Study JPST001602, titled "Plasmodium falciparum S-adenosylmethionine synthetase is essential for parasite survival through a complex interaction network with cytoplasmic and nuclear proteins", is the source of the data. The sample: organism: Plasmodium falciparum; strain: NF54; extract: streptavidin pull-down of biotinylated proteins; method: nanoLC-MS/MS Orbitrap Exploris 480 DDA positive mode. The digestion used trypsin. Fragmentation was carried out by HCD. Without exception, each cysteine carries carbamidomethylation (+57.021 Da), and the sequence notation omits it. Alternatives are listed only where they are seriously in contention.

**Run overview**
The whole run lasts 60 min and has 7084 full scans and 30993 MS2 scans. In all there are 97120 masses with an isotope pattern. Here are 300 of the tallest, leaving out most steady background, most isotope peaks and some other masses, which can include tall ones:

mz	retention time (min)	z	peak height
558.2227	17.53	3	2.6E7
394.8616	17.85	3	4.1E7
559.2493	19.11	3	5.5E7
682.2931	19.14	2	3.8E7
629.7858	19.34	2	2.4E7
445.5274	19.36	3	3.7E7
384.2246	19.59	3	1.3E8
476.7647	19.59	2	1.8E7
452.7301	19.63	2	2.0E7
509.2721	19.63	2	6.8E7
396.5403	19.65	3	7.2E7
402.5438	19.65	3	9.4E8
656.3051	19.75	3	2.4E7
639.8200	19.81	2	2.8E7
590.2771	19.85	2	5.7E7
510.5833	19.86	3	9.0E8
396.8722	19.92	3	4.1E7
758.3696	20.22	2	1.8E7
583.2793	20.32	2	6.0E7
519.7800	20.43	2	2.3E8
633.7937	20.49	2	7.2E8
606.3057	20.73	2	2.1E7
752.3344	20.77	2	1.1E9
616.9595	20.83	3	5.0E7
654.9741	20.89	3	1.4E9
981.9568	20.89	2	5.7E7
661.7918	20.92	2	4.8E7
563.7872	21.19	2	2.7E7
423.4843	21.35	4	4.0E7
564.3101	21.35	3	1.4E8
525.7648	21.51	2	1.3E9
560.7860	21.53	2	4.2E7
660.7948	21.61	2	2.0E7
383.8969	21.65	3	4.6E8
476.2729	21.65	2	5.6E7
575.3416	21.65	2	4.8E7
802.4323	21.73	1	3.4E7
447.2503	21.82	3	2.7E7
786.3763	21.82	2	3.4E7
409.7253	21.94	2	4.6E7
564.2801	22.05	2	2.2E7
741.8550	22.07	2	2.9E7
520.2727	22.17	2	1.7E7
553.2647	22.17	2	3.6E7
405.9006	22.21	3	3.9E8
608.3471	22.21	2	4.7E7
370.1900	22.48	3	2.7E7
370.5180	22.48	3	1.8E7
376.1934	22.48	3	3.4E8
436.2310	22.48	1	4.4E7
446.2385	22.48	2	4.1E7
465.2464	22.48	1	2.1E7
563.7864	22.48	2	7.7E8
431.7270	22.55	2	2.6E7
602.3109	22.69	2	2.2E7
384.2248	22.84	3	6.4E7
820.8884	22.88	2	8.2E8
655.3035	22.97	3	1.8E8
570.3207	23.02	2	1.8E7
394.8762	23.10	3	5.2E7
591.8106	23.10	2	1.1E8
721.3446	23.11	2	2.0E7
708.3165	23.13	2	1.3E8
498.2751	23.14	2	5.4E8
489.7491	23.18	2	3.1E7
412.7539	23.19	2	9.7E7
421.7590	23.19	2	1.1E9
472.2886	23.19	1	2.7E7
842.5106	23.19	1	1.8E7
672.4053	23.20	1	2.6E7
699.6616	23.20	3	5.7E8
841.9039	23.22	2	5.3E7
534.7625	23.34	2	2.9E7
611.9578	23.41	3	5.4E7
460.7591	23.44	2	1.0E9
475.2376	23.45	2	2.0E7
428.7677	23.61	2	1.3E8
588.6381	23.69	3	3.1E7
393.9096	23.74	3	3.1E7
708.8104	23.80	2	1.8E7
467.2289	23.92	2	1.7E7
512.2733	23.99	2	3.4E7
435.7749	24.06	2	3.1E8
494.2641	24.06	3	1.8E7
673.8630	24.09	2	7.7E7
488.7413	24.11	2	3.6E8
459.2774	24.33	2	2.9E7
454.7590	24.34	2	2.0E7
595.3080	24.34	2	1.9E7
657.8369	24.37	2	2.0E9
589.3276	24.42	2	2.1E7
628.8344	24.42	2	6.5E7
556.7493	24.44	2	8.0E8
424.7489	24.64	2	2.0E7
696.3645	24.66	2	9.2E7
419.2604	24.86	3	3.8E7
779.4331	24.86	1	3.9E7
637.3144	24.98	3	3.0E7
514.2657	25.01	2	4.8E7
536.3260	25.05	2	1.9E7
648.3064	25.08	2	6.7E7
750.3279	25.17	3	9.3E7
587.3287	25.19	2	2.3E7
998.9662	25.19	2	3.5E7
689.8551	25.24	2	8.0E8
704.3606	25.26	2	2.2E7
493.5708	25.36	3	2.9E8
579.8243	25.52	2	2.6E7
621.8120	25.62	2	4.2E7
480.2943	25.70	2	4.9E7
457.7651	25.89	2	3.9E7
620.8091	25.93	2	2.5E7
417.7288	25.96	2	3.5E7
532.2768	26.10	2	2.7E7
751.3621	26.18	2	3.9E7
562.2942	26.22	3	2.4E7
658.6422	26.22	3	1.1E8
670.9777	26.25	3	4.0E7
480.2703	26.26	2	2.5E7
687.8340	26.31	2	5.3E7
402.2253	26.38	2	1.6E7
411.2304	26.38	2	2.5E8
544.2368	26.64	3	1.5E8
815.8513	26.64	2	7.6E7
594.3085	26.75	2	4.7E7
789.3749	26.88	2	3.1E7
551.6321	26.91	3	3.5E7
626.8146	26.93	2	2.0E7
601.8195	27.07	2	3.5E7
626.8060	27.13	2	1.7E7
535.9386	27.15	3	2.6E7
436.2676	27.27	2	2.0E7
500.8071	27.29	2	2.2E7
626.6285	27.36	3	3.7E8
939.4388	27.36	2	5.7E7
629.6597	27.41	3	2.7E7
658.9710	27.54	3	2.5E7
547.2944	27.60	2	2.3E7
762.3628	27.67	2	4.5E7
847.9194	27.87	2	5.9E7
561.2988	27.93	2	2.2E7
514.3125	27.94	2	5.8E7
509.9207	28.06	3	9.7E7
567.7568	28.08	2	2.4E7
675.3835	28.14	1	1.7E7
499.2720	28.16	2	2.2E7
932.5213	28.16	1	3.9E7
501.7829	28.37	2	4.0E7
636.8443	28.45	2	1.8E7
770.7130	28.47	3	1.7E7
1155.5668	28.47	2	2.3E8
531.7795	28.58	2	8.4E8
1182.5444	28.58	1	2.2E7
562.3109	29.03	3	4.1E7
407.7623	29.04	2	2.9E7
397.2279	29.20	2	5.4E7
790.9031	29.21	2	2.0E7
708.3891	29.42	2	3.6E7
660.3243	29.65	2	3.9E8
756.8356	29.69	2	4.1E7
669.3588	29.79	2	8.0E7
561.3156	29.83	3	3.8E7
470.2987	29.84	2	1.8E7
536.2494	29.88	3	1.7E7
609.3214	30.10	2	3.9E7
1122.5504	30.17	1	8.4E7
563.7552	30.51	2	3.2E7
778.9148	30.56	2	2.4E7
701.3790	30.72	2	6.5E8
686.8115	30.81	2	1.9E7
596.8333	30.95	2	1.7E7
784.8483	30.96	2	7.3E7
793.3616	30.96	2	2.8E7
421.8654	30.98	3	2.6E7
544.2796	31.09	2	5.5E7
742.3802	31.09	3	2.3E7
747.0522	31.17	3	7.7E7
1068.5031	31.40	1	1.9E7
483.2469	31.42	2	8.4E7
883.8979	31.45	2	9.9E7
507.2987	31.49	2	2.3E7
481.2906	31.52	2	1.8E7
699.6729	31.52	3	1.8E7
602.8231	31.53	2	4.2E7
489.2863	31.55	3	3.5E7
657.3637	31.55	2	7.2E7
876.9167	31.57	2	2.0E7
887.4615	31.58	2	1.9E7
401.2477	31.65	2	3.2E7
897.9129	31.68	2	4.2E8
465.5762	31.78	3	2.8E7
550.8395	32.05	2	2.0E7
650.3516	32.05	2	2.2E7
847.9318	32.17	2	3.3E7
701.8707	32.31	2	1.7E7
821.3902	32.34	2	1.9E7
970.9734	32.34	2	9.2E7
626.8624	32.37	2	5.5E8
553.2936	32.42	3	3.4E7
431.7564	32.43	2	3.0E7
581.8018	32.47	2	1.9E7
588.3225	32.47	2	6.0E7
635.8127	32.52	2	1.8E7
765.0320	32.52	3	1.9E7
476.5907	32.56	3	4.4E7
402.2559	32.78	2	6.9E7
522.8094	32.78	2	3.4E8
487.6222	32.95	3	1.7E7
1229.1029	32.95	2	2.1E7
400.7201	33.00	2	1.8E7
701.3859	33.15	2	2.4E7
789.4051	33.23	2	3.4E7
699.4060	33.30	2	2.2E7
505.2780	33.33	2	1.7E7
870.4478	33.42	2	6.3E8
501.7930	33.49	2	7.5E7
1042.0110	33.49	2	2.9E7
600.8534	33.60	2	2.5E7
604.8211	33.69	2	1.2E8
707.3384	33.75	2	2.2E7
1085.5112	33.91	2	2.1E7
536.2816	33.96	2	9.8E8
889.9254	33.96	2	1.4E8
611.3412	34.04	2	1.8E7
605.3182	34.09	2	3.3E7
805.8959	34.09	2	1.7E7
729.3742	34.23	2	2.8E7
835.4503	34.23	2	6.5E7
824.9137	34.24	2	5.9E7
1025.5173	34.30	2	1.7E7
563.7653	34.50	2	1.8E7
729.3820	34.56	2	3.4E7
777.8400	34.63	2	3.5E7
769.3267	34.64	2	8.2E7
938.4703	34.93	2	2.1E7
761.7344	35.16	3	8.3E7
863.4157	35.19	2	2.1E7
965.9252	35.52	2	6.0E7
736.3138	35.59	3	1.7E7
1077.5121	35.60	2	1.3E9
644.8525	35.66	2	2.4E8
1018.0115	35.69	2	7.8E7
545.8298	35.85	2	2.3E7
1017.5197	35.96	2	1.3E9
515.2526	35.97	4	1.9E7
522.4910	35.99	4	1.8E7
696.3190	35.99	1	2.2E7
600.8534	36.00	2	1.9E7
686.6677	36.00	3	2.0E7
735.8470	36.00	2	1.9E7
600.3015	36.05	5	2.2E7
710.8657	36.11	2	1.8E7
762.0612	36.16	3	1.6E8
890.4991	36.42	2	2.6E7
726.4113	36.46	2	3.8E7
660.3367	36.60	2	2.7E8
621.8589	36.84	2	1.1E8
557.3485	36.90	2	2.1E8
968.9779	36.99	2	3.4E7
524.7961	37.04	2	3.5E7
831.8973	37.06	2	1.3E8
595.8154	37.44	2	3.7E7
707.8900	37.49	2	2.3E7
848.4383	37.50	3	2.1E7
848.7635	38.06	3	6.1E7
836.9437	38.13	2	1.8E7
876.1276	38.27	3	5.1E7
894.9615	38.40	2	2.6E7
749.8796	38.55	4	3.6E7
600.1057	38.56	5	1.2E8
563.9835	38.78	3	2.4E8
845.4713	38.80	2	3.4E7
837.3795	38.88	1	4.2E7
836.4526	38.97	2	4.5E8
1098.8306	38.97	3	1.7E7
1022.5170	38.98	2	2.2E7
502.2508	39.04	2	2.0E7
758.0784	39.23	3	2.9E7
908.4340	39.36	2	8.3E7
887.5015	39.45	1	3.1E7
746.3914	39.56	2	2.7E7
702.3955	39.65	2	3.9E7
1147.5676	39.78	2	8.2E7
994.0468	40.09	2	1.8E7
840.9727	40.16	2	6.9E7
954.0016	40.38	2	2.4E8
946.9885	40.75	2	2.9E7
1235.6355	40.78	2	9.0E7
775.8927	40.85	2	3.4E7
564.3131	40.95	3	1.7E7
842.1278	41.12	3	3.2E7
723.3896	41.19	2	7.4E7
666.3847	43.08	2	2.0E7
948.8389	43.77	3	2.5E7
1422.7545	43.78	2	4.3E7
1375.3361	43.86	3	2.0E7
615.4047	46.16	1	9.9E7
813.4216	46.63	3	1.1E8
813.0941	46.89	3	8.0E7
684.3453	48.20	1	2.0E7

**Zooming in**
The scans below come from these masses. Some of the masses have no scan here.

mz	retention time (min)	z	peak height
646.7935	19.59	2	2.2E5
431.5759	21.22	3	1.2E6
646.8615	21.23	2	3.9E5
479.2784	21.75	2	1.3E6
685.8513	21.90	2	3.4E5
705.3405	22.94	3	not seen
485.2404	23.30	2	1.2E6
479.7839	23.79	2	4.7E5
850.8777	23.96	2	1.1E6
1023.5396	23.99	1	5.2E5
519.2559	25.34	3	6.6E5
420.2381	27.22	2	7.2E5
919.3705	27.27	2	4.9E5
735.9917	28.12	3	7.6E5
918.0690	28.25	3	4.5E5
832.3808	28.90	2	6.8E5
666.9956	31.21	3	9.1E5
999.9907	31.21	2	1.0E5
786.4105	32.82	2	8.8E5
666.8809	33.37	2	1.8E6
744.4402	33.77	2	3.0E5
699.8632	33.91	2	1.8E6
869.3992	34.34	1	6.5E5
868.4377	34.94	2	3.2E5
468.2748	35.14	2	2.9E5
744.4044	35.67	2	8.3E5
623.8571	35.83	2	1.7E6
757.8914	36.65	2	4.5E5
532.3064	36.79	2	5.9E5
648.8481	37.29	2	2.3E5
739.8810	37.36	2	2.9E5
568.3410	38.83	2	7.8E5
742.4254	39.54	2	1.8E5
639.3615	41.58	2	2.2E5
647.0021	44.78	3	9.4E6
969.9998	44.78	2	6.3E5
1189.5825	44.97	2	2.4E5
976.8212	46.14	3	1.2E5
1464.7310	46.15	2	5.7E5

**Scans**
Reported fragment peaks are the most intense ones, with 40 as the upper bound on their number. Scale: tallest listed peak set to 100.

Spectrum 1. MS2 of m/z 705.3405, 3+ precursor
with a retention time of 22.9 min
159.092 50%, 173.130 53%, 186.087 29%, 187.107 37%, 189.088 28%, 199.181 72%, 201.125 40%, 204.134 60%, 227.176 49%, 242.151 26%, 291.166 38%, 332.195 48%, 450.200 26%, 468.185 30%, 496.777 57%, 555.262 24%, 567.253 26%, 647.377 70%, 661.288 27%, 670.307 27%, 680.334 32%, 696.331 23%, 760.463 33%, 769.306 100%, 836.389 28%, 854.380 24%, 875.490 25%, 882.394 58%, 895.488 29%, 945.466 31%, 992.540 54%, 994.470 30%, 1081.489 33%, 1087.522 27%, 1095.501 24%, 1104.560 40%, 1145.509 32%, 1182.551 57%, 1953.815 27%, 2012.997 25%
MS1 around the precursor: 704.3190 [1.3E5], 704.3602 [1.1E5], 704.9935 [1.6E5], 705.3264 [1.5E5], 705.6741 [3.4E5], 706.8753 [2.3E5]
Labelled peaks: [(204.134, "y2"), (332.195, "y3"), (647.377, "y6"), (760.463, "y7"), (875.490, "y8"), (1104.560, "y10"), (468.185, "b4"), (567.253, "b5"), (769.306, "b7"), (882.394, "b8"), (187.107, "y2-NH3"), (1087.522, "y10-NH3")]
Sequence: SNHEVSDLQNDDITTIQGK - 99%

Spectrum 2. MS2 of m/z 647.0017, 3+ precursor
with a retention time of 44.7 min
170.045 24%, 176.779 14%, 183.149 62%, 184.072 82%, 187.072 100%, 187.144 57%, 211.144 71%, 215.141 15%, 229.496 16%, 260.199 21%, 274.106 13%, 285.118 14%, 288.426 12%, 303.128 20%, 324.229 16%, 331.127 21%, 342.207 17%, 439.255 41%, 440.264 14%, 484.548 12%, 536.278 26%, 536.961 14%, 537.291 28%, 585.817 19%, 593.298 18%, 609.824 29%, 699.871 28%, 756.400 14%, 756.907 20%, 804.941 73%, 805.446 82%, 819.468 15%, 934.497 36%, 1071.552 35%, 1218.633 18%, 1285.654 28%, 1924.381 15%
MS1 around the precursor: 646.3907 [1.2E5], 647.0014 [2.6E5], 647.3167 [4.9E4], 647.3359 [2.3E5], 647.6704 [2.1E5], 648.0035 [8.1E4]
Labelled peaks: [(260.199, "y2"), (593.298, "y5"), (819.468, "y7"), (934.497, "y8"), (1071.552, "y9"), (536.278, "y9++"), (585.817, "y10++"), (1285.654, "y11"), (699.871, "y12++"), (804.941, "y14++"), (331.127, "b4"), (184.072, "b3-H2O"), (274.106, "internal-SGE"), (324.229, "internal-PLI"), (439.255, "internal-PLID"), (805.446, "y14++ isotope")]
Sequence: GSGEPLIDVHDLISDMIK - 99%

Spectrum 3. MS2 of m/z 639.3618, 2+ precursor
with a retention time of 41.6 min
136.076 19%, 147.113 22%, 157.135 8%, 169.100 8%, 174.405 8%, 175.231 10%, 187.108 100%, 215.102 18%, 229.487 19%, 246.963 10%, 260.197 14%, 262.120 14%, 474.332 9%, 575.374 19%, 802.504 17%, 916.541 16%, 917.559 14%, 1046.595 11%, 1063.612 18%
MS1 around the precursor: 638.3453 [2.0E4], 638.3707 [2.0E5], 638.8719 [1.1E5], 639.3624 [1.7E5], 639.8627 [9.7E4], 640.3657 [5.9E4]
Labelled peaks: [(147.113, "y1"), (260.197, "y2"), (474.332, "y4"), (575.374, "y5"), (802.504, "y7"), (916.541, "y8"), (1063.612, "y9"), (215.102, "b2"), (1046.595, "y9-NH3"), (187.108, "a2"), (262.120, "internal-FN")]
Sequence: DVFNNLTTLLK - 99%

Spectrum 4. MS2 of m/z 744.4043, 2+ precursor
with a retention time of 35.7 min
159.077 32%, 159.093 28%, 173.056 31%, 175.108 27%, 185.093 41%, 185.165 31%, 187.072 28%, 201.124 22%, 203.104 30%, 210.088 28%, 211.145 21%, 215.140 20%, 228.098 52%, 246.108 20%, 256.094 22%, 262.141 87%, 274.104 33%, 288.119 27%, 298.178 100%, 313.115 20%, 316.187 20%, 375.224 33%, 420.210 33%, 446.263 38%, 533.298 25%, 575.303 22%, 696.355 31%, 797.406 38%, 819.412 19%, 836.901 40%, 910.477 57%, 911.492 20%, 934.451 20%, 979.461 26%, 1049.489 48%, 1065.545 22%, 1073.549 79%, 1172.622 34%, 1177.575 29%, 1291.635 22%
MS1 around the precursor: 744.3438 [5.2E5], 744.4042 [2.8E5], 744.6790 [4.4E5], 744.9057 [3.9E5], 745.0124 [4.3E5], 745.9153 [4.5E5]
Labelled peaks: [(420.210, "y4"), (533.298, "y5"), (696.355, "y6"), (797.406, "y7"), (910.477, "y8"), (1073.549, "y9"), (1172.622, "y10"), (203.104, "b2"), (316.187, "b3"), (185.093, "b2-H2O"), (298.178, "b3-H2O"), (175.108, "a2")]
Sequence: TTLVYLTYLGSEK - 99%
Further peaks fit a co-eluting peptide: DGTGEVSFFNKDDMLEAIDK (3+, m/z 744.34): b2 173.056, y2 262.141, b3 274.104, y3 375.224, y4 446.263, y5 575.303, y8 934.451, y9 1049.489, y10 1177.575

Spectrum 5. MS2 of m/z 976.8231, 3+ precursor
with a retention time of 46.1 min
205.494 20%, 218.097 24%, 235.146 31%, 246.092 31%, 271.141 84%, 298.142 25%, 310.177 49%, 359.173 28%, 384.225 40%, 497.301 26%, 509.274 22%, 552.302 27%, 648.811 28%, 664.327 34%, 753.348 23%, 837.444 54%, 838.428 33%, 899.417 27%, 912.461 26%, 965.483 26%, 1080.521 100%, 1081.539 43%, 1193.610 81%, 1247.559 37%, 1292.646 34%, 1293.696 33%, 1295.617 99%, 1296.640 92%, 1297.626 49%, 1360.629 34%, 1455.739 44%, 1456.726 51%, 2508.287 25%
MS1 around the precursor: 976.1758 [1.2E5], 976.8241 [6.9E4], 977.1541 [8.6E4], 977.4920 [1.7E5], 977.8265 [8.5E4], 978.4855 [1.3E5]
Labelled peaks: [(310.177, "y2"), (552.302, "y4"), (837.444, "y7"), (965.483, "y8"), (1080.521, "y9"), (1193.610, "y10"), (1455.739, "y12"), (271.141, "b3"), (384.225, "b4"), (1247.559, "b12"), (1360.629, "b13")]
Sequence: GVNIINEGDYGDLLYVIDQGEVEIYK - 90%

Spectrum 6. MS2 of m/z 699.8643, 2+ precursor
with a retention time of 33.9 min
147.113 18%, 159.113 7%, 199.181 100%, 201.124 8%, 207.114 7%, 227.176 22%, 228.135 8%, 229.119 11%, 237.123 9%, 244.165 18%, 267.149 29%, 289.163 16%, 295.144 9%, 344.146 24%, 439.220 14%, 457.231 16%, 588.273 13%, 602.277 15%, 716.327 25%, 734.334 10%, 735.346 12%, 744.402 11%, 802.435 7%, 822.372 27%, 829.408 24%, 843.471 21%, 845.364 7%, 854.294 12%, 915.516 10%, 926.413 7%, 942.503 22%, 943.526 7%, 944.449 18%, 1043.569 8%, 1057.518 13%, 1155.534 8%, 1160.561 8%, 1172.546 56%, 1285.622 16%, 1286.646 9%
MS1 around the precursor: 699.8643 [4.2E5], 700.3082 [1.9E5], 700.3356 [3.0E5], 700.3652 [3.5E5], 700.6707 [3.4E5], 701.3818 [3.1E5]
Labelled peaks: [(147.113, "y1"), (439.220, "y3"), (602.277, "y4"), (716.327, "y5"), (829.408, "y6"), (942.503, "y7"), (1057.518, "y8"), (1172.546, "y9"), (1285.622, "y10"), (227.176, "b2"), (457.231, "b4"), (1155.534, "y9-NH3"), (199.181, "a2"), (201.124, "internal-ID-CO"), (228.135, "internal-LN"), (229.119, "internal-ID"), (344.146, "internal-IDD")]
Sequence: IIDDLLNYYEK - 99%
Further peaks fit a co-eluting peptide: SFIGHTSDVFSVSFSPDNR (3+, m/z 700.33): y2 289.163, y5 588.273, y6 735.346, y7 822.372, b9 944.449

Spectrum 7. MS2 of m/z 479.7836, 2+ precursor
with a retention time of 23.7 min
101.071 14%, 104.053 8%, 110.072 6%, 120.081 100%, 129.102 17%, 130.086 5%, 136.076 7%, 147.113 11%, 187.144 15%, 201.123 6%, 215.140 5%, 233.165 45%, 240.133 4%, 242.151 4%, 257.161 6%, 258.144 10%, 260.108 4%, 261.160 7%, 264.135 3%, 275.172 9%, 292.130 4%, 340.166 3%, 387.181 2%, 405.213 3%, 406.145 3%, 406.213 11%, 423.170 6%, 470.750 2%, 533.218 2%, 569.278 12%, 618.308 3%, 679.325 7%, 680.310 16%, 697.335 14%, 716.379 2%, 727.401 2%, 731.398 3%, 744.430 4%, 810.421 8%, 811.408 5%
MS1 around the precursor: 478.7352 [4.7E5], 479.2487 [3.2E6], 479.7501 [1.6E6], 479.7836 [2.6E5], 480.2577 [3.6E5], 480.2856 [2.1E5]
Labelled peaks: [(147.113, "y1"), (261.160, "y2"), (744.430, "y6"), (215.140, "b2"), (129.102, "y1-H2O"), (130.086, "y1-NH3"), (727.401, "y6-NH3"), (187.144, "a2"), (101.071, "imm. Q")]
Sequence: TIQELINK - 30%; else SGELLALQK - 5%
Another sequence also explains some of the peaks.

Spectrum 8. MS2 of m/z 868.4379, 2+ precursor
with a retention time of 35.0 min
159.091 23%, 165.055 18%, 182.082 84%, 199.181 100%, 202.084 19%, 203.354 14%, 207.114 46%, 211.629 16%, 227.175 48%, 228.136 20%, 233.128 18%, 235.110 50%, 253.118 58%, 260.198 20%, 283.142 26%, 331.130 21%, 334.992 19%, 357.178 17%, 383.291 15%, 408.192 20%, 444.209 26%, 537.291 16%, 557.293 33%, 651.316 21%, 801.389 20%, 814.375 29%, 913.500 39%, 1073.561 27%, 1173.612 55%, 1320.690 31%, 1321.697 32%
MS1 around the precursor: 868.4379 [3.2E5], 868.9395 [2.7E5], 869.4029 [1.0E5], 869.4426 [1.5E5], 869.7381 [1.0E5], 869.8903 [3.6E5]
Labelled peaks: [(182.082, "y1"), (253.118, "y2"), (227.175, "b2"), (557.293, "b5"), (913.500, "b8"), (1173.612, "b10"), (1320.690, "b11"), (235.110, "y2-H2O"), (199.181, "a2"), (202.084, "internal-SN"), (357.178, "internal-NEL"), (408.192, "internal-PYF"), (444.209, "internal-LSNE"), (1321.697, "b11 isotope")]
Sequence: ILSNELKDPYFYAY - 99%

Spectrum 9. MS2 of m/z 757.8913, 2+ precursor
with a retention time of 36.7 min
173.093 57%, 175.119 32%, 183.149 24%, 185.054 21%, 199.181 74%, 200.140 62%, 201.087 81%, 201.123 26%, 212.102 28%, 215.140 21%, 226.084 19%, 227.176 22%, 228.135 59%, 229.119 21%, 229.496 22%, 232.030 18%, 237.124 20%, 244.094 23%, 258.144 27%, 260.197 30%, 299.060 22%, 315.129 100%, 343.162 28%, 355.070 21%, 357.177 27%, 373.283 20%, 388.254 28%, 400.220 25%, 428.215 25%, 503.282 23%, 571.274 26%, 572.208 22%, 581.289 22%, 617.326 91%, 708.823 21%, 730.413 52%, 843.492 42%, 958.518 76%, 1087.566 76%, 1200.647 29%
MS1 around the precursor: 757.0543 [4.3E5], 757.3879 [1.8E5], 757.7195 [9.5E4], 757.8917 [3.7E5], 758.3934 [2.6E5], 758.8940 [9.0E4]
Labelled peaks: [(388.254, "y3"), (503.282, "y4"), (617.326, "y5"), (730.413, "y6"), (843.492, "y7"), (958.518, "y8"), (1087.566, "y9"), (1200.647, "y10"), (201.087, "b2"), (315.129, "b3"), (428.215, "b4"), (258.144, "y2-NH3"), (173.093, "a2"), (400.220, "a4"), (199.181, "internal-LI-CO"), (200.140, "internal-NL-CO"), (201.123, "internal-DL-CO"), (226.084, "internal-EN-H2O"), (227.176, "internal-LI"), (228.135, "internal-NL"), (229.119, "internal-DL"), (244.094, "internal-EN"), (343.162, "internal-IND"), (357.177, "internal-ENL")]
Sequence: AENLEDLINDIQK - 99%

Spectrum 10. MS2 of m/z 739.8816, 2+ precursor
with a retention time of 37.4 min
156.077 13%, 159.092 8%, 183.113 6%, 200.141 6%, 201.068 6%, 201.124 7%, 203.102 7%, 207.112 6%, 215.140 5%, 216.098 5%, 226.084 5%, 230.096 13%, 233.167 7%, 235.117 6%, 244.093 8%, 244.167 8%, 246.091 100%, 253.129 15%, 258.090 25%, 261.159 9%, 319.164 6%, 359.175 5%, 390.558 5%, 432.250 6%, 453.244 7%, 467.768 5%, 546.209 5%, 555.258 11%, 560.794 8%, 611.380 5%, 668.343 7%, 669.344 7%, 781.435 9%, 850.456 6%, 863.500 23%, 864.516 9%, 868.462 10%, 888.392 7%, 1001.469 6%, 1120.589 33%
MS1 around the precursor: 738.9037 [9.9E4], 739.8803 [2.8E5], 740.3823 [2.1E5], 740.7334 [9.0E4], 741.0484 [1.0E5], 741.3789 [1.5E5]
Labelled peaks: [(156.077, "y1"), (253.129, "y2"), (453.244, "y4"), (863.500, "y8"), (432.250, "y8++"), (1120.589, "y10"), (560.794, "y10++"), (246.091, "b2"), (359.175, "b3"), (235.117, "y2-H2O"), (183.113, "internal-SL-H2O"), (201.124, "internal-SL"), (230.096, "internal-PC-CO"), (258.090, "internal-PC"), (555.258, "internal-PCPSL"), (611.380, "internal-PSLILS"), (668.343, "internal-PCPSLI")]
Sequence: MNIPCPSLILSPH - 99%

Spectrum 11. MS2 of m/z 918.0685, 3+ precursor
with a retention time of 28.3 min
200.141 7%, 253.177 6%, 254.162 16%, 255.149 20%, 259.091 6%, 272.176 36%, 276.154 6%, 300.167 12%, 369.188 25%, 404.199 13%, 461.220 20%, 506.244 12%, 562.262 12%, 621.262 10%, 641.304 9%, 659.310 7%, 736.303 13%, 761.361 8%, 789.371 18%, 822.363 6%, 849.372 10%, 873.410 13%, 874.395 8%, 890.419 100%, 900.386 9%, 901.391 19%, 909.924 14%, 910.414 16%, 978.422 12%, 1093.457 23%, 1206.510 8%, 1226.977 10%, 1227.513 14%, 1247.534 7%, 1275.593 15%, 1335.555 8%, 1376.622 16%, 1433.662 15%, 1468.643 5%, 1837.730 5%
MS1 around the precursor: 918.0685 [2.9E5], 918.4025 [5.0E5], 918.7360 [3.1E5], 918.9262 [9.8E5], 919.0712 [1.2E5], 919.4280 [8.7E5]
Labelled peaks: [(276.154, "y2"), (506.244, "y4"), (621.262, "y5"), (736.303, "y6"), (849.372, "y7"), (978.422, "y8"), (1093.457, "y9"), (1335.555, "y11"), (300.167, "b2"), (659.310, "b5"), (641.304, "b5-H2O"), (272.176, "a2")]
Sequence: WLTEEEKDQEEEIDELDDTEEK - 90%

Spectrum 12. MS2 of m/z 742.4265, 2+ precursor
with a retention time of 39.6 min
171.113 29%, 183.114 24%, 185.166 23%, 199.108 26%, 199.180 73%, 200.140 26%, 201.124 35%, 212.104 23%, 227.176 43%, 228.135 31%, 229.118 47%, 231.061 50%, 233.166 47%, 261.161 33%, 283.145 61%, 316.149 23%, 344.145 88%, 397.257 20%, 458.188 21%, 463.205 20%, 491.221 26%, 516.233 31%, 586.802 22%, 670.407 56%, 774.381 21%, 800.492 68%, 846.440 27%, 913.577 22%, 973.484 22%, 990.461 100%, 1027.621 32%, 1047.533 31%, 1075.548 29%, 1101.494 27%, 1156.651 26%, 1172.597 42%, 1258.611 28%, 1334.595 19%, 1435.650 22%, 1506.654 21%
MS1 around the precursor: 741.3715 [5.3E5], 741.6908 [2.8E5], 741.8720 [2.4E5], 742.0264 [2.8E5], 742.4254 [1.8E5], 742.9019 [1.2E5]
Labelled peaks: [(800.492, "y7"), (913.577, "y8"), (1027.621, "y9"), (229.118, "b2"), (201.124, "a2")]
Sequence: IDVENIGIQELLK - 90%

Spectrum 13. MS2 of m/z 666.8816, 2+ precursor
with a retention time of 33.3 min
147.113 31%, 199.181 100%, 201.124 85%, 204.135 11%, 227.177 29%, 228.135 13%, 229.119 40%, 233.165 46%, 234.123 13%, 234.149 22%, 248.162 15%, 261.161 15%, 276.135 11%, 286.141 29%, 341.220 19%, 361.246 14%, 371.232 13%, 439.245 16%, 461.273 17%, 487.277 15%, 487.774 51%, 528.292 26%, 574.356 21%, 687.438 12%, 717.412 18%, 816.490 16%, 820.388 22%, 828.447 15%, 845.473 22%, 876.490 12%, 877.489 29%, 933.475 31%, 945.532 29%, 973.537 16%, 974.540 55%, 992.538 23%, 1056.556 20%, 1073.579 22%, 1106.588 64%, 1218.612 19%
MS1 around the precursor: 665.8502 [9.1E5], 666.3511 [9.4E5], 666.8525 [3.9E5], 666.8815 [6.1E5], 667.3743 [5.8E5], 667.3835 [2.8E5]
Labelled peaks: [(147.113, "y1"), (248.162, "y2"), (361.246, "y3"), (717.412, "y6"), (845.473, "y7"), (992.538, "y8"), (1106.588, "y9"), (227.177, "b2"), (341.220, "b3"), (828.447, "y7-NH3"), (974.540, "y8-H2O"), (487.774, "y8-H2O++"), (199.181, "a2"), (228.135, "internal-IN"), (276.135, "internal-FQ")]
Sequence: LINFQNELLTK - 99%

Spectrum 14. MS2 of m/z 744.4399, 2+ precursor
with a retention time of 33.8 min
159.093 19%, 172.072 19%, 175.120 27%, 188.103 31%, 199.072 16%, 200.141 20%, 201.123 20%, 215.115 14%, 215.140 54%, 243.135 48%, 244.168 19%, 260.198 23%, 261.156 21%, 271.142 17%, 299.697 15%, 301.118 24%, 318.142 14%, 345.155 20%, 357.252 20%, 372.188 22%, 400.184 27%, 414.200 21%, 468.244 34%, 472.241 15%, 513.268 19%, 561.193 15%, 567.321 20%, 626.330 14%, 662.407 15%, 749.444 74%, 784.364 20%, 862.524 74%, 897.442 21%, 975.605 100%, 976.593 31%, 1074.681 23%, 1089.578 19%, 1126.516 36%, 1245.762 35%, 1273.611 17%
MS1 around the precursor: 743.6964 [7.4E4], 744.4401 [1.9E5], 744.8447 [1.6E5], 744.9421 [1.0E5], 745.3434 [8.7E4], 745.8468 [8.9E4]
Labelled peaks: [(260.198, "y2"), (662.407, "y6"), (749.444, "y7"), (862.524, "y8"), (975.605, "y9"), (1074.681, "y10"), (1245.762, "y12"), (243.135, "b2"), (414.200, "b4"), (513.268, "b5"), (215.140, "a2"), (172.072, "internal-GN"), (201.123, "internal-IS"), (271.142, "internal-GNV"), (301.118, "internal-EGN"), (400.184, "internal-EGNV")]
Sequence: IEGNVLISSTTIIK - 99%

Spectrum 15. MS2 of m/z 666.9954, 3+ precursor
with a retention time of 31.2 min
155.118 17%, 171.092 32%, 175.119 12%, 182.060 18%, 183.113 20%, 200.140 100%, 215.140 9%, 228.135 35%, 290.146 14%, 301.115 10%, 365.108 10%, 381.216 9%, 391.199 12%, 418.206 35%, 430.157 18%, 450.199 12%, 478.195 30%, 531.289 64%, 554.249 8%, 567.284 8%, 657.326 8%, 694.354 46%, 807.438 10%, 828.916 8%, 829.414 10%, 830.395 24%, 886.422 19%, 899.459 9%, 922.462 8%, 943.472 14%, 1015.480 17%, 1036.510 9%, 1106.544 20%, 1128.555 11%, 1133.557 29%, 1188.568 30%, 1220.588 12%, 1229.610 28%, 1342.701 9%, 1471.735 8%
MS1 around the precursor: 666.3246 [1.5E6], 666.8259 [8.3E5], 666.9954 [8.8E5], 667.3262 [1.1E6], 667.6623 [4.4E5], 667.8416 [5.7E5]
Labelled peaks: [(381.216, "y3"), (657.326, "y5"), (1015.480, "y8"), (1128.555, "y9"), (1229.610, "y10"), (1342.701, "y11"), (1471.735, "y12"), (828.916, "y14++"), (886.422, "y15++"), (228.135, "b2"), (200.140, "a2"), (301.115, "internal-DGQ"), (430.157, "internal-DGQE"), (829.414, "y14++ isotope")]
Sequence: NIDGQEITIDKDFESFK - 99%
Further peaks fit a co-eluting peptide: INYLYLDYEK (2+, m/z 667.34): b3 391.199, y4 554.249, y6 830.395, y8 1106.544, y9 1220.588

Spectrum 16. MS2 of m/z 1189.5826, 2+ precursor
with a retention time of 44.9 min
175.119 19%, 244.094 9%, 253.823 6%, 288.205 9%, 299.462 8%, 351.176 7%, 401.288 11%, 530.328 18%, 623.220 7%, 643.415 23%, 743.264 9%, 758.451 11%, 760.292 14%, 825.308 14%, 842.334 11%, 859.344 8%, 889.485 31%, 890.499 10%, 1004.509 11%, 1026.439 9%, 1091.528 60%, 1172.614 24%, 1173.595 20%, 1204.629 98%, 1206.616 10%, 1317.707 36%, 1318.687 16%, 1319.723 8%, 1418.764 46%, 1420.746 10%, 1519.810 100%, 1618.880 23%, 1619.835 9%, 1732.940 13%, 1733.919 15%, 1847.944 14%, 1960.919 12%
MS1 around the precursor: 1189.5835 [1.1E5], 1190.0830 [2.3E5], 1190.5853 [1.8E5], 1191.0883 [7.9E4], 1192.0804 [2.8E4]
Labelled peaks: [(175.119, "y1"), (288.205, "y2"), (401.288, "y3"), (530.328, "y4"), (643.415, "y5"), (758.451, "y6"), (889.485, "y7"), (1004.509, "y8"), (1091.528, "y9"), (1204.629, "y10"), (1317.707, "y11"), (1418.764, "y12"), (1519.810, "y13"), (1618.880, "y14"), (1732.940, "y15"), (760.292, "b7"), (859.344, "b8"), (743.264, "b7-NH3"), (842.334, "b8-NH3"), (244.094, "internal-NE")]
Sequence: SSNENNNVTTILSDMDIEILR - 99%

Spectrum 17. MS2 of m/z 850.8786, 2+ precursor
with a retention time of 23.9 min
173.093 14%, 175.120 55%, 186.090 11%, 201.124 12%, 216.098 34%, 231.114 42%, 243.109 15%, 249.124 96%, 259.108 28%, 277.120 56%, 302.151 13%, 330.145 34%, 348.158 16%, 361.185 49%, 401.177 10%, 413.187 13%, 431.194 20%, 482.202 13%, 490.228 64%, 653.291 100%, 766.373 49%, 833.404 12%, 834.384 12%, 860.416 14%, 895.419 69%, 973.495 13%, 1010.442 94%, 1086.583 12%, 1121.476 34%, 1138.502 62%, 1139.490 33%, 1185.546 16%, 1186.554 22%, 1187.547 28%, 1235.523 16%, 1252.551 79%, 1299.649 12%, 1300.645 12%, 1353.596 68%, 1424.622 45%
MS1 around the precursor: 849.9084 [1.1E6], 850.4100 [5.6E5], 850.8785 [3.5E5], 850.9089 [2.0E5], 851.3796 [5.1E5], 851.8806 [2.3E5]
Labelled peaks: [(175.120, "y1"), (361.185, "y3"), (490.228, "y4"), (653.291, "y5"), (766.373, "y6"), (895.419, "y7"), (1010.442, "y8"), (1138.502, "y9"), (1252.551, "y10"), (1353.596, "y11"), (1424.622, "y12"), (277.120, "b2"), (348.158, "b3"), (1121.476, "y9-NH3"), (1235.523, "y10-NH3"), (259.108, "b2-H2O"), (330.145, "b3-H2O"), (431.194, "b4-H2O"), (249.124, "a2"), (173.093, "internal-AT"), (216.098, "internal-TN"), (243.109, "internal-NQ")]
Sequence: EFATNQDELYEADR - 99%

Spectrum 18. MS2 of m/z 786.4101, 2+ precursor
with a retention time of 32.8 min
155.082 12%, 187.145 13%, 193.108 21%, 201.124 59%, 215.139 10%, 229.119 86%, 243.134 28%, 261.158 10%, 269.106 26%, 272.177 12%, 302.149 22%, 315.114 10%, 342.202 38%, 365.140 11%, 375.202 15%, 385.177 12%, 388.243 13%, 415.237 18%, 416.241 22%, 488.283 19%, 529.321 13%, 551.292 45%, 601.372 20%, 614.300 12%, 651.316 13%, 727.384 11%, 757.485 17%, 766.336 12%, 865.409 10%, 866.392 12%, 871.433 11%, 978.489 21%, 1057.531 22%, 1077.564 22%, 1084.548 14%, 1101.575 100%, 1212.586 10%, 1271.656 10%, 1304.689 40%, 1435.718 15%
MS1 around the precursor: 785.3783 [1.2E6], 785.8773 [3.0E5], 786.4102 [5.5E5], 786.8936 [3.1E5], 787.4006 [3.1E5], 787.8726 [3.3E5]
Labelled peaks: [(261.158, "y2"), (375.202, "y3"), (488.283, "y4"), (601.372, "y5"), (1101.575, "y10"), (551.292, "y10++"), (229.119, "b2"), (342.202, "b3"), (1084.548, "b10"), (1212.586, "y11-H2O"), (201.124, "a2"), (155.082, "internal-PG"), (215.139, "internal-LE-CO"), (243.134, "internal-LE"), (315.114, "internal-PGC"), (614.300, "internal-PGCSVL")]
Sequence: DLLEPGCSVLLNNK - 99%

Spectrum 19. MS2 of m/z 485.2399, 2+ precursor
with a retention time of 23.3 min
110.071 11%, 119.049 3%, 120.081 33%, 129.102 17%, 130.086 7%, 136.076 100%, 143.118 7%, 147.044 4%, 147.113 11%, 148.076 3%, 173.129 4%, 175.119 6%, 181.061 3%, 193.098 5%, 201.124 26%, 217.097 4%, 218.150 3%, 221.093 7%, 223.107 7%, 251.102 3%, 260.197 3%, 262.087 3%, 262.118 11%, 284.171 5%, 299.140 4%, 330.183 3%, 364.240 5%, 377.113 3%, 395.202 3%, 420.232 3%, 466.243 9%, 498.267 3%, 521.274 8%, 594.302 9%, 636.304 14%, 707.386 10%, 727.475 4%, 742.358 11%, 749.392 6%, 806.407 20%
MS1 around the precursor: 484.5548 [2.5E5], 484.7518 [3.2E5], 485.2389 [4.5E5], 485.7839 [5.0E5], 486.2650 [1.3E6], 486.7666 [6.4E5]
Labelled peaks: [(147.113, "y1"), (260.197, "y2"), (420.232, "y3"), (521.274, "y4"), (636.304, "y5"), (749.392, "y6"), (806.407, "y7"), (221.093, "b2"), (129.102, "y1-H2O"), (130.086, "y1-NH3"), (193.098, "a2"), (262.087, "internal-TC"), (377.113, "internal-DTC"), (136.076, "imm. Y")]
Sequence: YGIDTCLK - 99%
Further peaks fit a co-eluting peptide: FNIQAGYR (2+, m/z 484.75): y1 175.119, b2 262.118, y3 395.202, y4 466.243, y5 594.302, y6 707.386

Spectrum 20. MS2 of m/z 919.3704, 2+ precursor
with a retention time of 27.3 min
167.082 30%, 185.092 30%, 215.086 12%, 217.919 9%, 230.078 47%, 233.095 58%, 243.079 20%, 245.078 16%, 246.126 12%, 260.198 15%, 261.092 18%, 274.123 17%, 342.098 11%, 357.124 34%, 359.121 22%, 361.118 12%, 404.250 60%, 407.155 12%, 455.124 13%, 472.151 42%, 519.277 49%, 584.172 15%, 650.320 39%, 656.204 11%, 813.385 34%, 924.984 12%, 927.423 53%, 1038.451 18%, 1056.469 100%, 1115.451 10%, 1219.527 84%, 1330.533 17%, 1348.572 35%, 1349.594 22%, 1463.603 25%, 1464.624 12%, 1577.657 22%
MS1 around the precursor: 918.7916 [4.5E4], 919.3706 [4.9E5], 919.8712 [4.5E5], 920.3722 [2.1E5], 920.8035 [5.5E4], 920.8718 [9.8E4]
Labelled peaks: [(260.198, "y2"), (404.250, "y4"), (519.277, "y5"), (650.320, "y6"), (813.385, "y7"), (927.423, "y8"), (1056.469, "y9"), (1219.527, "y10"), (1348.572, "y11"), (1463.603, "y12"), (1577.657, "y13"), (261.092, "b2"), (1038.451, "y9-H2O"), (243.079, "b2-H2O"), (357.124, "b3-H2O"), (472.151, "b4-H2O"), (233.095, "a2"), (230.078, "internal-ND"), (245.078, "internal-DE"), (359.121, "internal-NDE"), (361.118, "internal-MND"), (407.155, "internal-YEN")]
Sequence: EMNDEYENYMDGSLK - 99%

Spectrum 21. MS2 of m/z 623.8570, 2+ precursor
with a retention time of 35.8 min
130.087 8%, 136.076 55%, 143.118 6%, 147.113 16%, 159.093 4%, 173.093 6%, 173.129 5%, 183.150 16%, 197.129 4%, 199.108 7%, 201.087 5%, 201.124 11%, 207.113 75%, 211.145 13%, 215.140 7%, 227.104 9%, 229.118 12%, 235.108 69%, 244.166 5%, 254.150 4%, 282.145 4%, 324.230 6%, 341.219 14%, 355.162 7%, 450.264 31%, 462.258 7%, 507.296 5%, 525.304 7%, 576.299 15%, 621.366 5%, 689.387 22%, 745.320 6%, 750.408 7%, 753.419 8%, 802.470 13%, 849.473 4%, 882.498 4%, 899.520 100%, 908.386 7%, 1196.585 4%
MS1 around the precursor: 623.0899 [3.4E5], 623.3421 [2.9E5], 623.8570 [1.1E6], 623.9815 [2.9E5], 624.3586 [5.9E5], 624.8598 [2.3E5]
Labelled peaks: [(147.113, "y1"), (462.258, "y4"), (576.299, "y5"), (689.387, "y6"), (802.470, "y7"), (899.520, "y8"), (450.264, "y8++"), (235.108, "b2"), (130.087, "y1-NH3"), (882.498, "y8-NH3"), (207.113, "a2"), (173.129, "internal-SL-CO"), (183.150, "internal-IP-CO"), (201.124, "internal-SL"), (211.145, "internal-IP"), (229.118, "internal-LD"), (324.230, "internal-IPL"), (341.219, "internal-LIN"), (525.304, "internal-PLINS"), (136.076, "imm. Y")]
Sequence: AYIPLINSLDK - 99%

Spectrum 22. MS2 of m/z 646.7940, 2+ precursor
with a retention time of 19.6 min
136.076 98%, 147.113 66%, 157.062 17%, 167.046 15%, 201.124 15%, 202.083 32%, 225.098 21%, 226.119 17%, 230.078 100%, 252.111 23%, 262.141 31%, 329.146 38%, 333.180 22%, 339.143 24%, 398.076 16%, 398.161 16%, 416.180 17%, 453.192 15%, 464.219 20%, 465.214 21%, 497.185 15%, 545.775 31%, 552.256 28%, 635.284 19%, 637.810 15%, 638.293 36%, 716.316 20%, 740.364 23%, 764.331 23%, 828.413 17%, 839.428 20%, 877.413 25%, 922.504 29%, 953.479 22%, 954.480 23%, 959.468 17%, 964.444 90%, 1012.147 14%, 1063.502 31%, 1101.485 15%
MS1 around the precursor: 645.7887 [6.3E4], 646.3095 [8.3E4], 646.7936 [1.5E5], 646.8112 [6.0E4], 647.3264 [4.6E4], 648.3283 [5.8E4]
Labelled peaks: [(147.113, "y1"), (635.284, "y5"), (764.331, "y6"), (877.413, "y7"), (964.444, "y8"), (1063.502, "y9"), (230.078, "b2"), (329.146, "b3"), (416.180, "b4"), (202.083, "a2"), (201.124, "internal-SL")]
Sequence: NDVSLENNMEK - 99%

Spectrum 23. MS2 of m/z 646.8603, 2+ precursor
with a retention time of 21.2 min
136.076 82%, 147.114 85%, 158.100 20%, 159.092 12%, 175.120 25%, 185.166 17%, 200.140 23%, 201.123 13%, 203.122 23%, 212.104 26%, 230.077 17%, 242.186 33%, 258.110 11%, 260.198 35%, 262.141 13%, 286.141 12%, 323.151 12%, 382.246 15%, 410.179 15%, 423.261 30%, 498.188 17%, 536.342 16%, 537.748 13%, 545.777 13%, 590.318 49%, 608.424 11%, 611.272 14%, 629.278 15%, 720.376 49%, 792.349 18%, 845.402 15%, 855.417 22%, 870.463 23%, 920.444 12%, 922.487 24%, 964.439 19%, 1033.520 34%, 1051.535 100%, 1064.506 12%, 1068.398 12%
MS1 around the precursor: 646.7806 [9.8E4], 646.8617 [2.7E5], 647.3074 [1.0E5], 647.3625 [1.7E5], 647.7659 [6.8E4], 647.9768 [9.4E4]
Labelled peaks: [(147.114, "y1"), (260.198, "y2"), (423.261, "y3"), (536.342, "y4"), (922.487, "y7"), (1051.535, "y8"), (590.318, "y9++"), (242.186, "b2"), (870.463, "b7"), (1033.520, "b8"), (258.110, "internal-EQ"), (136.076, "imm. Y")]
Sequence: LKEEQEIYIK - 99%

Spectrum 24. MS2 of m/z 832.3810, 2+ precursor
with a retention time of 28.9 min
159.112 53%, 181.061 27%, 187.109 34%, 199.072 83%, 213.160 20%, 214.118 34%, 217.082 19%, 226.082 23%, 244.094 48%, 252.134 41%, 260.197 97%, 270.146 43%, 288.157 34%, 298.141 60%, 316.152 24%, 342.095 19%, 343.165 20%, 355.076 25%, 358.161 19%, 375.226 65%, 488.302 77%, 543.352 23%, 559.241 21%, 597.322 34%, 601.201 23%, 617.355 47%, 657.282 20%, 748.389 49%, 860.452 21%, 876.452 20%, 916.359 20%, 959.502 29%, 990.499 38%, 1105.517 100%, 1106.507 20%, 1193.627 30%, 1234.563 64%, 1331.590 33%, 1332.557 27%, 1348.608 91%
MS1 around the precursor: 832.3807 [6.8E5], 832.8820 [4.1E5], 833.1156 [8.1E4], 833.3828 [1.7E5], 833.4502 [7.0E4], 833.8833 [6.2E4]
Labelled peaks: [(260.197, "y2"), (375.226, "y3"), (488.302, "y4"), (617.355, "y5"), (748.389, "y6"), (876.452, "y7"), (990.499, "y8"), (1105.517, "y9"), (1234.563, "y10"), (1348.608, "y11"), (217.082, "b2"), (316.152, "b3"), (559.241, "b5"), (916.359, "b8"), (1331.590, "y11-NH3"), (199.072, "b2-H2O"), (298.141, "b3-H2O"), (288.157, "a3"), (159.112, "internal-SV-CO"), (187.109, "internal-SV"), (214.118, "internal-VN"), (226.082, "internal-NE-H2O"), (244.094, "internal-NE"), (343.165, "internal-VNE"), (358.161, "internal-ELD")]
Sequence: (ac)-SSVNEDNQMELDLK - 99%

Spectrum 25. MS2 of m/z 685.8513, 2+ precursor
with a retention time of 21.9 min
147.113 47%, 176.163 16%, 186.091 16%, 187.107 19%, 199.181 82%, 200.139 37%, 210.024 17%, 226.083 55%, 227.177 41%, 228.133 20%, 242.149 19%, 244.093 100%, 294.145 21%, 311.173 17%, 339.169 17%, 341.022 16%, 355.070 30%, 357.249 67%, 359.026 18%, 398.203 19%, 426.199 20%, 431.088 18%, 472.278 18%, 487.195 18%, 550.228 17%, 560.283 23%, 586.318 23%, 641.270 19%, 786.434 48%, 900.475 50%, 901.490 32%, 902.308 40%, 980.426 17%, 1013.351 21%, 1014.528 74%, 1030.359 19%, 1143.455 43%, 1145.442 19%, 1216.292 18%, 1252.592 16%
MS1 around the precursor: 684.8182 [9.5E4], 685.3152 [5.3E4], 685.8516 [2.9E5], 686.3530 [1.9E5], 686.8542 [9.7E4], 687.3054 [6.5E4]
Labelled peaks: [(147.113, "y1"), (357.249, "y3"), (472.278, "y4"), (586.318, "y5"), (786.434, "y7"), (900.475, "y8"), (1014.528, "y9"), (244.093, "b2"), (226.083, "b2-H2O"), (339.169, "b3-H2O"), (200.139, "internal-NI-CO"), (228.133, "internal-NI")]
Sequence: ENINNVTNDPIK - 99%

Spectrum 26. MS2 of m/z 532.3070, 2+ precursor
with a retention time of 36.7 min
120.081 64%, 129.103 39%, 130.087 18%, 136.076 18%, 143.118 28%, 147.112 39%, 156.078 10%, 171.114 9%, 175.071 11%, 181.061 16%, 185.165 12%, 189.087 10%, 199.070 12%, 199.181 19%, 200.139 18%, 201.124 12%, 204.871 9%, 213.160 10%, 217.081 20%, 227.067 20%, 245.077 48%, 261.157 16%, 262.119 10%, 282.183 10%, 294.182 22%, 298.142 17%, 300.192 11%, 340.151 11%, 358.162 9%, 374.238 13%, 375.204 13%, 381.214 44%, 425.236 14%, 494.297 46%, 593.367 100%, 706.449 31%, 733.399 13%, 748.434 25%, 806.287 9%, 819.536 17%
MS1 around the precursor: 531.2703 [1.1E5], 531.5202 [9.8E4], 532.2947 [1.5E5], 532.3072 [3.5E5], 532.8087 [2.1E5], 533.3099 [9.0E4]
Labelled peaks: [(147.112, "y1"), (294.182, "y2"), (381.214, "y3"), (494.297, "y4"), (593.367, "y5"), (706.449, "y6"), (819.536, "y7"), (245.077, "b2"), (358.162, "b3"), (129.103, "y1-H2O"), (130.087, "y1-NH3"), (227.067, "b2-H2O"), (340.151, "b3-H2O"), (217.081, "a2"), (185.165, "internal-IV-CO"), (201.124, "internal-LS"), (213.160, "internal-IV"), (282.183, "internal-VLS-H2O"), (300.192, "internal-VLS"), (120.081, "imm. F")]
Sequence: EDLIVLSFK - 99%

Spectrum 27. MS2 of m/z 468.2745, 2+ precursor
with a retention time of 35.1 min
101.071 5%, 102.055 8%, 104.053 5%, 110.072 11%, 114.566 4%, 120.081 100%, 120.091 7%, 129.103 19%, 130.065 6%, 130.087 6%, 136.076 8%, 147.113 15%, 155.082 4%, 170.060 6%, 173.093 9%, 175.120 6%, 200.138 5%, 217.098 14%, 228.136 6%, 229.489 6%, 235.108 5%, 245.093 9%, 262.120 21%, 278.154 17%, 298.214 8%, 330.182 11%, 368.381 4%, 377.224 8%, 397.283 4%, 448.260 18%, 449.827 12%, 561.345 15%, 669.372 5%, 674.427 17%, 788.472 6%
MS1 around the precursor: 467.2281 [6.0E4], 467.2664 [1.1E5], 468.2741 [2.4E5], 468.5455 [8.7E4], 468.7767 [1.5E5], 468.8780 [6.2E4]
Labelled peaks: [(147.113, "y1"), (278.154, "y2"), (377.224, "y3"), (448.260, "y4"), (561.345, "y5"), (674.427, "y6"), (788.472, "y7"), (262.120, "b2"), (129.103, "y1-H2O"), (130.087, "y1-NH3"), (245.093, "b2-NH3"), (200.138, "internal-NI-CO"), (228.136, "internal-NI"), (298.214, "internal-IIA"), (397.283, "internal-IIAV"), (104.053, "imm. M"), (120.081, "imm. F")]
Sequence: FNIIAVMK - 99%

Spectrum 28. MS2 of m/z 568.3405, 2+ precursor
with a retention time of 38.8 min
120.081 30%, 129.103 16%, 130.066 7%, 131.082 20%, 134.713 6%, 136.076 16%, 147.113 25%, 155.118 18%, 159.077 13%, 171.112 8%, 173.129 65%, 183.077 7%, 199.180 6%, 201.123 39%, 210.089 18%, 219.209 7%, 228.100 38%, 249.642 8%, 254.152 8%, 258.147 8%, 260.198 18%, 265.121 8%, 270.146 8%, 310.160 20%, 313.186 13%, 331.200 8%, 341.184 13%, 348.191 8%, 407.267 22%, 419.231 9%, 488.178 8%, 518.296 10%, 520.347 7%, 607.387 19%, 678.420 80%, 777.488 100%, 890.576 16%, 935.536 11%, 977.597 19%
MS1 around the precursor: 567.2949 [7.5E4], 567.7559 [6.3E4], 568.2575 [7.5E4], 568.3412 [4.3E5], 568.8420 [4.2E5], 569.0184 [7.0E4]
Labelled peaks: [(147.113, "y1"), (260.198, "y2"), (407.267, "y3"), (520.347, "y4"), (607.387, "y5"), (678.420, "y6"), (777.488, "y7"), (890.576, "y8"), (977.597, "y9"), (159.077, "b2"), (129.103, "y1-H2O"), (331.200, "y6-NH3++"), (228.100, "b3-H2O"), (341.184, "b4-H2O"), (131.082, "a2"), (171.112, "internal-VA"), (173.129, "internal-SI-CO"), (201.123, "internal-SI"), (258.147, "internal-VAS"), (348.191, "internal-SLF"), (419.231, "internal-ASLF"), (120.081, "imm. F")]
Sequence: ASSIVASLFLK - 99%

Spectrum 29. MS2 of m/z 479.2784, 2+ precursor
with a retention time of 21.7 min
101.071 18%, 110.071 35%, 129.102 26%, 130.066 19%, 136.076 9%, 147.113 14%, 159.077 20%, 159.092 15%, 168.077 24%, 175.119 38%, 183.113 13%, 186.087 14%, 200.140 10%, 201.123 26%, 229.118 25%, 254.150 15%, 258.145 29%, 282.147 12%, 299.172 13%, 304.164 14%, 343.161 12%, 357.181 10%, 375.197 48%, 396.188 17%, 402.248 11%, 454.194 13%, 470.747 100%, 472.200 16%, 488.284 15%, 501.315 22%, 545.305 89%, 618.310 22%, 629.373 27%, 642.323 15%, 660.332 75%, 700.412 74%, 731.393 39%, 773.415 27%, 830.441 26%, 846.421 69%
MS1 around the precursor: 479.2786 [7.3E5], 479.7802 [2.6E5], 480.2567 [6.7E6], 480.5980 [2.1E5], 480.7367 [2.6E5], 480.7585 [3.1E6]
Labelled peaks: [(175.119, "y1"), (402.248, "y3"), (501.315, "y4"), (629.373, "y5"), (700.412, "y6"), (159.077, "b2"), (258.145, "b3"), (101.071, "imm. Q")]
Sequence: TGVAQVLNR - 99%

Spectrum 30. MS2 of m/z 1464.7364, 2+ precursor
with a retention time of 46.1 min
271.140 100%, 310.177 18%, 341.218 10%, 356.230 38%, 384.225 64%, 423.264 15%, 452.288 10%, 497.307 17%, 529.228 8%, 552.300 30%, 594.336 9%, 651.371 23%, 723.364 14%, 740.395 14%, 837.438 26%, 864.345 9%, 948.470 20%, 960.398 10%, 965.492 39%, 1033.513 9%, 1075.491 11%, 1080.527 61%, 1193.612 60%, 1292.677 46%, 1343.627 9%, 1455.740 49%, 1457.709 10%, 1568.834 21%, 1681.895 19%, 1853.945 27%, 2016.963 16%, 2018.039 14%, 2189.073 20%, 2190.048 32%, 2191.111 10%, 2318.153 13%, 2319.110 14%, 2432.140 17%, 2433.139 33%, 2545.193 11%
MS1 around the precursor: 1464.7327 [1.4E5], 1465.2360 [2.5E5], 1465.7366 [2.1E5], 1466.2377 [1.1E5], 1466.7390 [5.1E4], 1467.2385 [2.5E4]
Same neutral mass as scan 5, at another charge and at about the same time. Shared peaks include that scan's b4, y2, y4, y7, y8, y9, y10 and y12.
Labelled peaks: [(310.177, "y2"), (423.264, "y3"), (552.300, "y4"), (651.371, "y5"), (837.438, "y7"), (965.492, "y8"), (1080.527, "y9"), (1193.612, "y10"), (1292.677, "y11"), (1455.740, "y12"), (1568.834, "y13"), (1681.895, "y14"), (1853.945, "y16"), (2189.073, "y19"), (2318.153, "y20"), (2432.140, "y21"), (2545.193, "y22"), (271.140, "b3"), (384.225, "b4"), (497.307, "b5"), (740.395, "b7"), (1075.491, "b10"), (948.470, "y8-NH3"), (594.336, "b6-NH3"), (723.364, "b7-NH3"), (1343.627, "b13-NH3"), (356.230, "a4"), (341.218, "internal-NII"), (2433.139, "y21 isotope")]
Sequence: GVNIINEGDYGDLLYVIDQGEVEIYK - 99%

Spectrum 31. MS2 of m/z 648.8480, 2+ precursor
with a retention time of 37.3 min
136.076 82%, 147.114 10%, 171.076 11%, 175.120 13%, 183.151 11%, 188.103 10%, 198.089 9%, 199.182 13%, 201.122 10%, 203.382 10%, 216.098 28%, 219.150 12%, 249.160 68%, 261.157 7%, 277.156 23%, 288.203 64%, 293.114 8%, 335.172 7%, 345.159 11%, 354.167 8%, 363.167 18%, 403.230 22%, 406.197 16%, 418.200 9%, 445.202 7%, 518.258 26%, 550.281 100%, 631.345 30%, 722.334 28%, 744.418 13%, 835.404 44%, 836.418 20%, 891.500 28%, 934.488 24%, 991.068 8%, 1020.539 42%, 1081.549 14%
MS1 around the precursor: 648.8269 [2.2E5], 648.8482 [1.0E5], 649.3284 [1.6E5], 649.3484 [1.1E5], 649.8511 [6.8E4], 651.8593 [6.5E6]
Labelled peaks: [(175.120, "y1"), (288.203, "y2"), (403.230, "y3"), (518.258, "y4"), (631.345, "y5"), (744.418, "y6"), (891.500, "y7"), (1020.539, "y8"), (277.156, "b2"), (406.197, "b3"), (249.160, "a2"), (293.114, "internal-YE"), (136.076, "imm. Y")]
Sequence: LYEFILN(deam)DIR - 99%

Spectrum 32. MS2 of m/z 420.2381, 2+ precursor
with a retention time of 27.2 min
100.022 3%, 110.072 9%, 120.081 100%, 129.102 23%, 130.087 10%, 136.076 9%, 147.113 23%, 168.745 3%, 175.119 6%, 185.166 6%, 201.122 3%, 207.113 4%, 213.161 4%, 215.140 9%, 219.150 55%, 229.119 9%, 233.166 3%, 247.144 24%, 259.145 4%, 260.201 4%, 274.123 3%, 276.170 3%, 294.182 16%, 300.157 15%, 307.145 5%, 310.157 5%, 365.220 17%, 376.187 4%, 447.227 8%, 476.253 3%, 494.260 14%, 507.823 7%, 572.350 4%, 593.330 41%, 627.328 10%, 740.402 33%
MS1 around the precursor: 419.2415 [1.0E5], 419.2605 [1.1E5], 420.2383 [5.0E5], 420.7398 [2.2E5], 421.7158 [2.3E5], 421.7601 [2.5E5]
Labelled peaks: [(147.113, "y1"), (294.182, "y2"), (365.220, "y3"), (494.260, "y4"), (593.330, "y5"), (740.402, "y6"), (247.144, "b2"), (129.102, "y1-H2O"), (130.087, "y1-NH3"), (276.170, "y2-H2O"), (476.253, "y4-H2O"), (219.150, "a2"), (201.122, "internal-VE-CO"), (229.119, "internal-VE"), (300.157, "internal-VEA"), (376.187, "internal-FVE"), (447.227, "internal-FVEA"), (120.081, "imm. F")]
Sequence: VFVEAFK - 99%

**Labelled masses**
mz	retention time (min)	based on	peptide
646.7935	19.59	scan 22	NDVSLENNMEK
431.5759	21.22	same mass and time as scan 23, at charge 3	LKEEQEIYIK
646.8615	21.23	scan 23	LKEEQEIYIK
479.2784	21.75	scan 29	TGVAQVLNR
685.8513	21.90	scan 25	ENINNVTNDPIK
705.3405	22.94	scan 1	SNHEVSDLQNDDITTIQGK
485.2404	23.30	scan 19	YGIDTCLK
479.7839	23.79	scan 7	TIQELINK (only a guess)
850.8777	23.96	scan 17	EFATNQDELYEADR
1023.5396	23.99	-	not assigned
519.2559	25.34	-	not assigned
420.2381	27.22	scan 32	VFVEAFK
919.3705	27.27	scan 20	EMNDEYENYMDGSLK
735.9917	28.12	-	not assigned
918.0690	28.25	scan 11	WLTEEEKDQEEEIDELDDTEEK
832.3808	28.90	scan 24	(ac)-SSVNEDNQMELDLK
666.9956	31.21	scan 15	NIDGQEITIDKDFESFK
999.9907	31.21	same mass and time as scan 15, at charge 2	NIDGQEITIDKDFESFK
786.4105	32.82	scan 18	DLLEPGCSVLLNNK
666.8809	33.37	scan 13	LINFQNELLTK
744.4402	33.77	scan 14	IEGNVLISSTTIIK
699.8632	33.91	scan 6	IIDDLLNYYEK
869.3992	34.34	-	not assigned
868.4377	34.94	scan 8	ILSNELKDPYFYAY
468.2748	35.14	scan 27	FNIIAVMK
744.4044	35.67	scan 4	TTLVYLTYLGSEK
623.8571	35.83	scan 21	AYIPLINSLDK
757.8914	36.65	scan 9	AENLEDLINDIQK
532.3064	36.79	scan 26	EDLIVLSFK
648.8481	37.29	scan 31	LYEFILN(deam)DIR
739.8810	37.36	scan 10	MNIPCPSLILSPH
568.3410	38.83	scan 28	ASSIVASLFLK
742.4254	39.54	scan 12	IDVENIGIQELLK
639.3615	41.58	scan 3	DVFNNLTTLLK
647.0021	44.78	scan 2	GSGEPLIDVHDLISDMIK
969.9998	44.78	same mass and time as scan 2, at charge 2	GSGEPLIDVHDLISDMIK
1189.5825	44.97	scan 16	SSNENNNVTTILSDMDIEILR
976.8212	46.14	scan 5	GVNIINEGDYGDLLYVIDQGEVEIYK
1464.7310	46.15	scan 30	GVNIINEGDYGDLLYVIDQGEVEIYK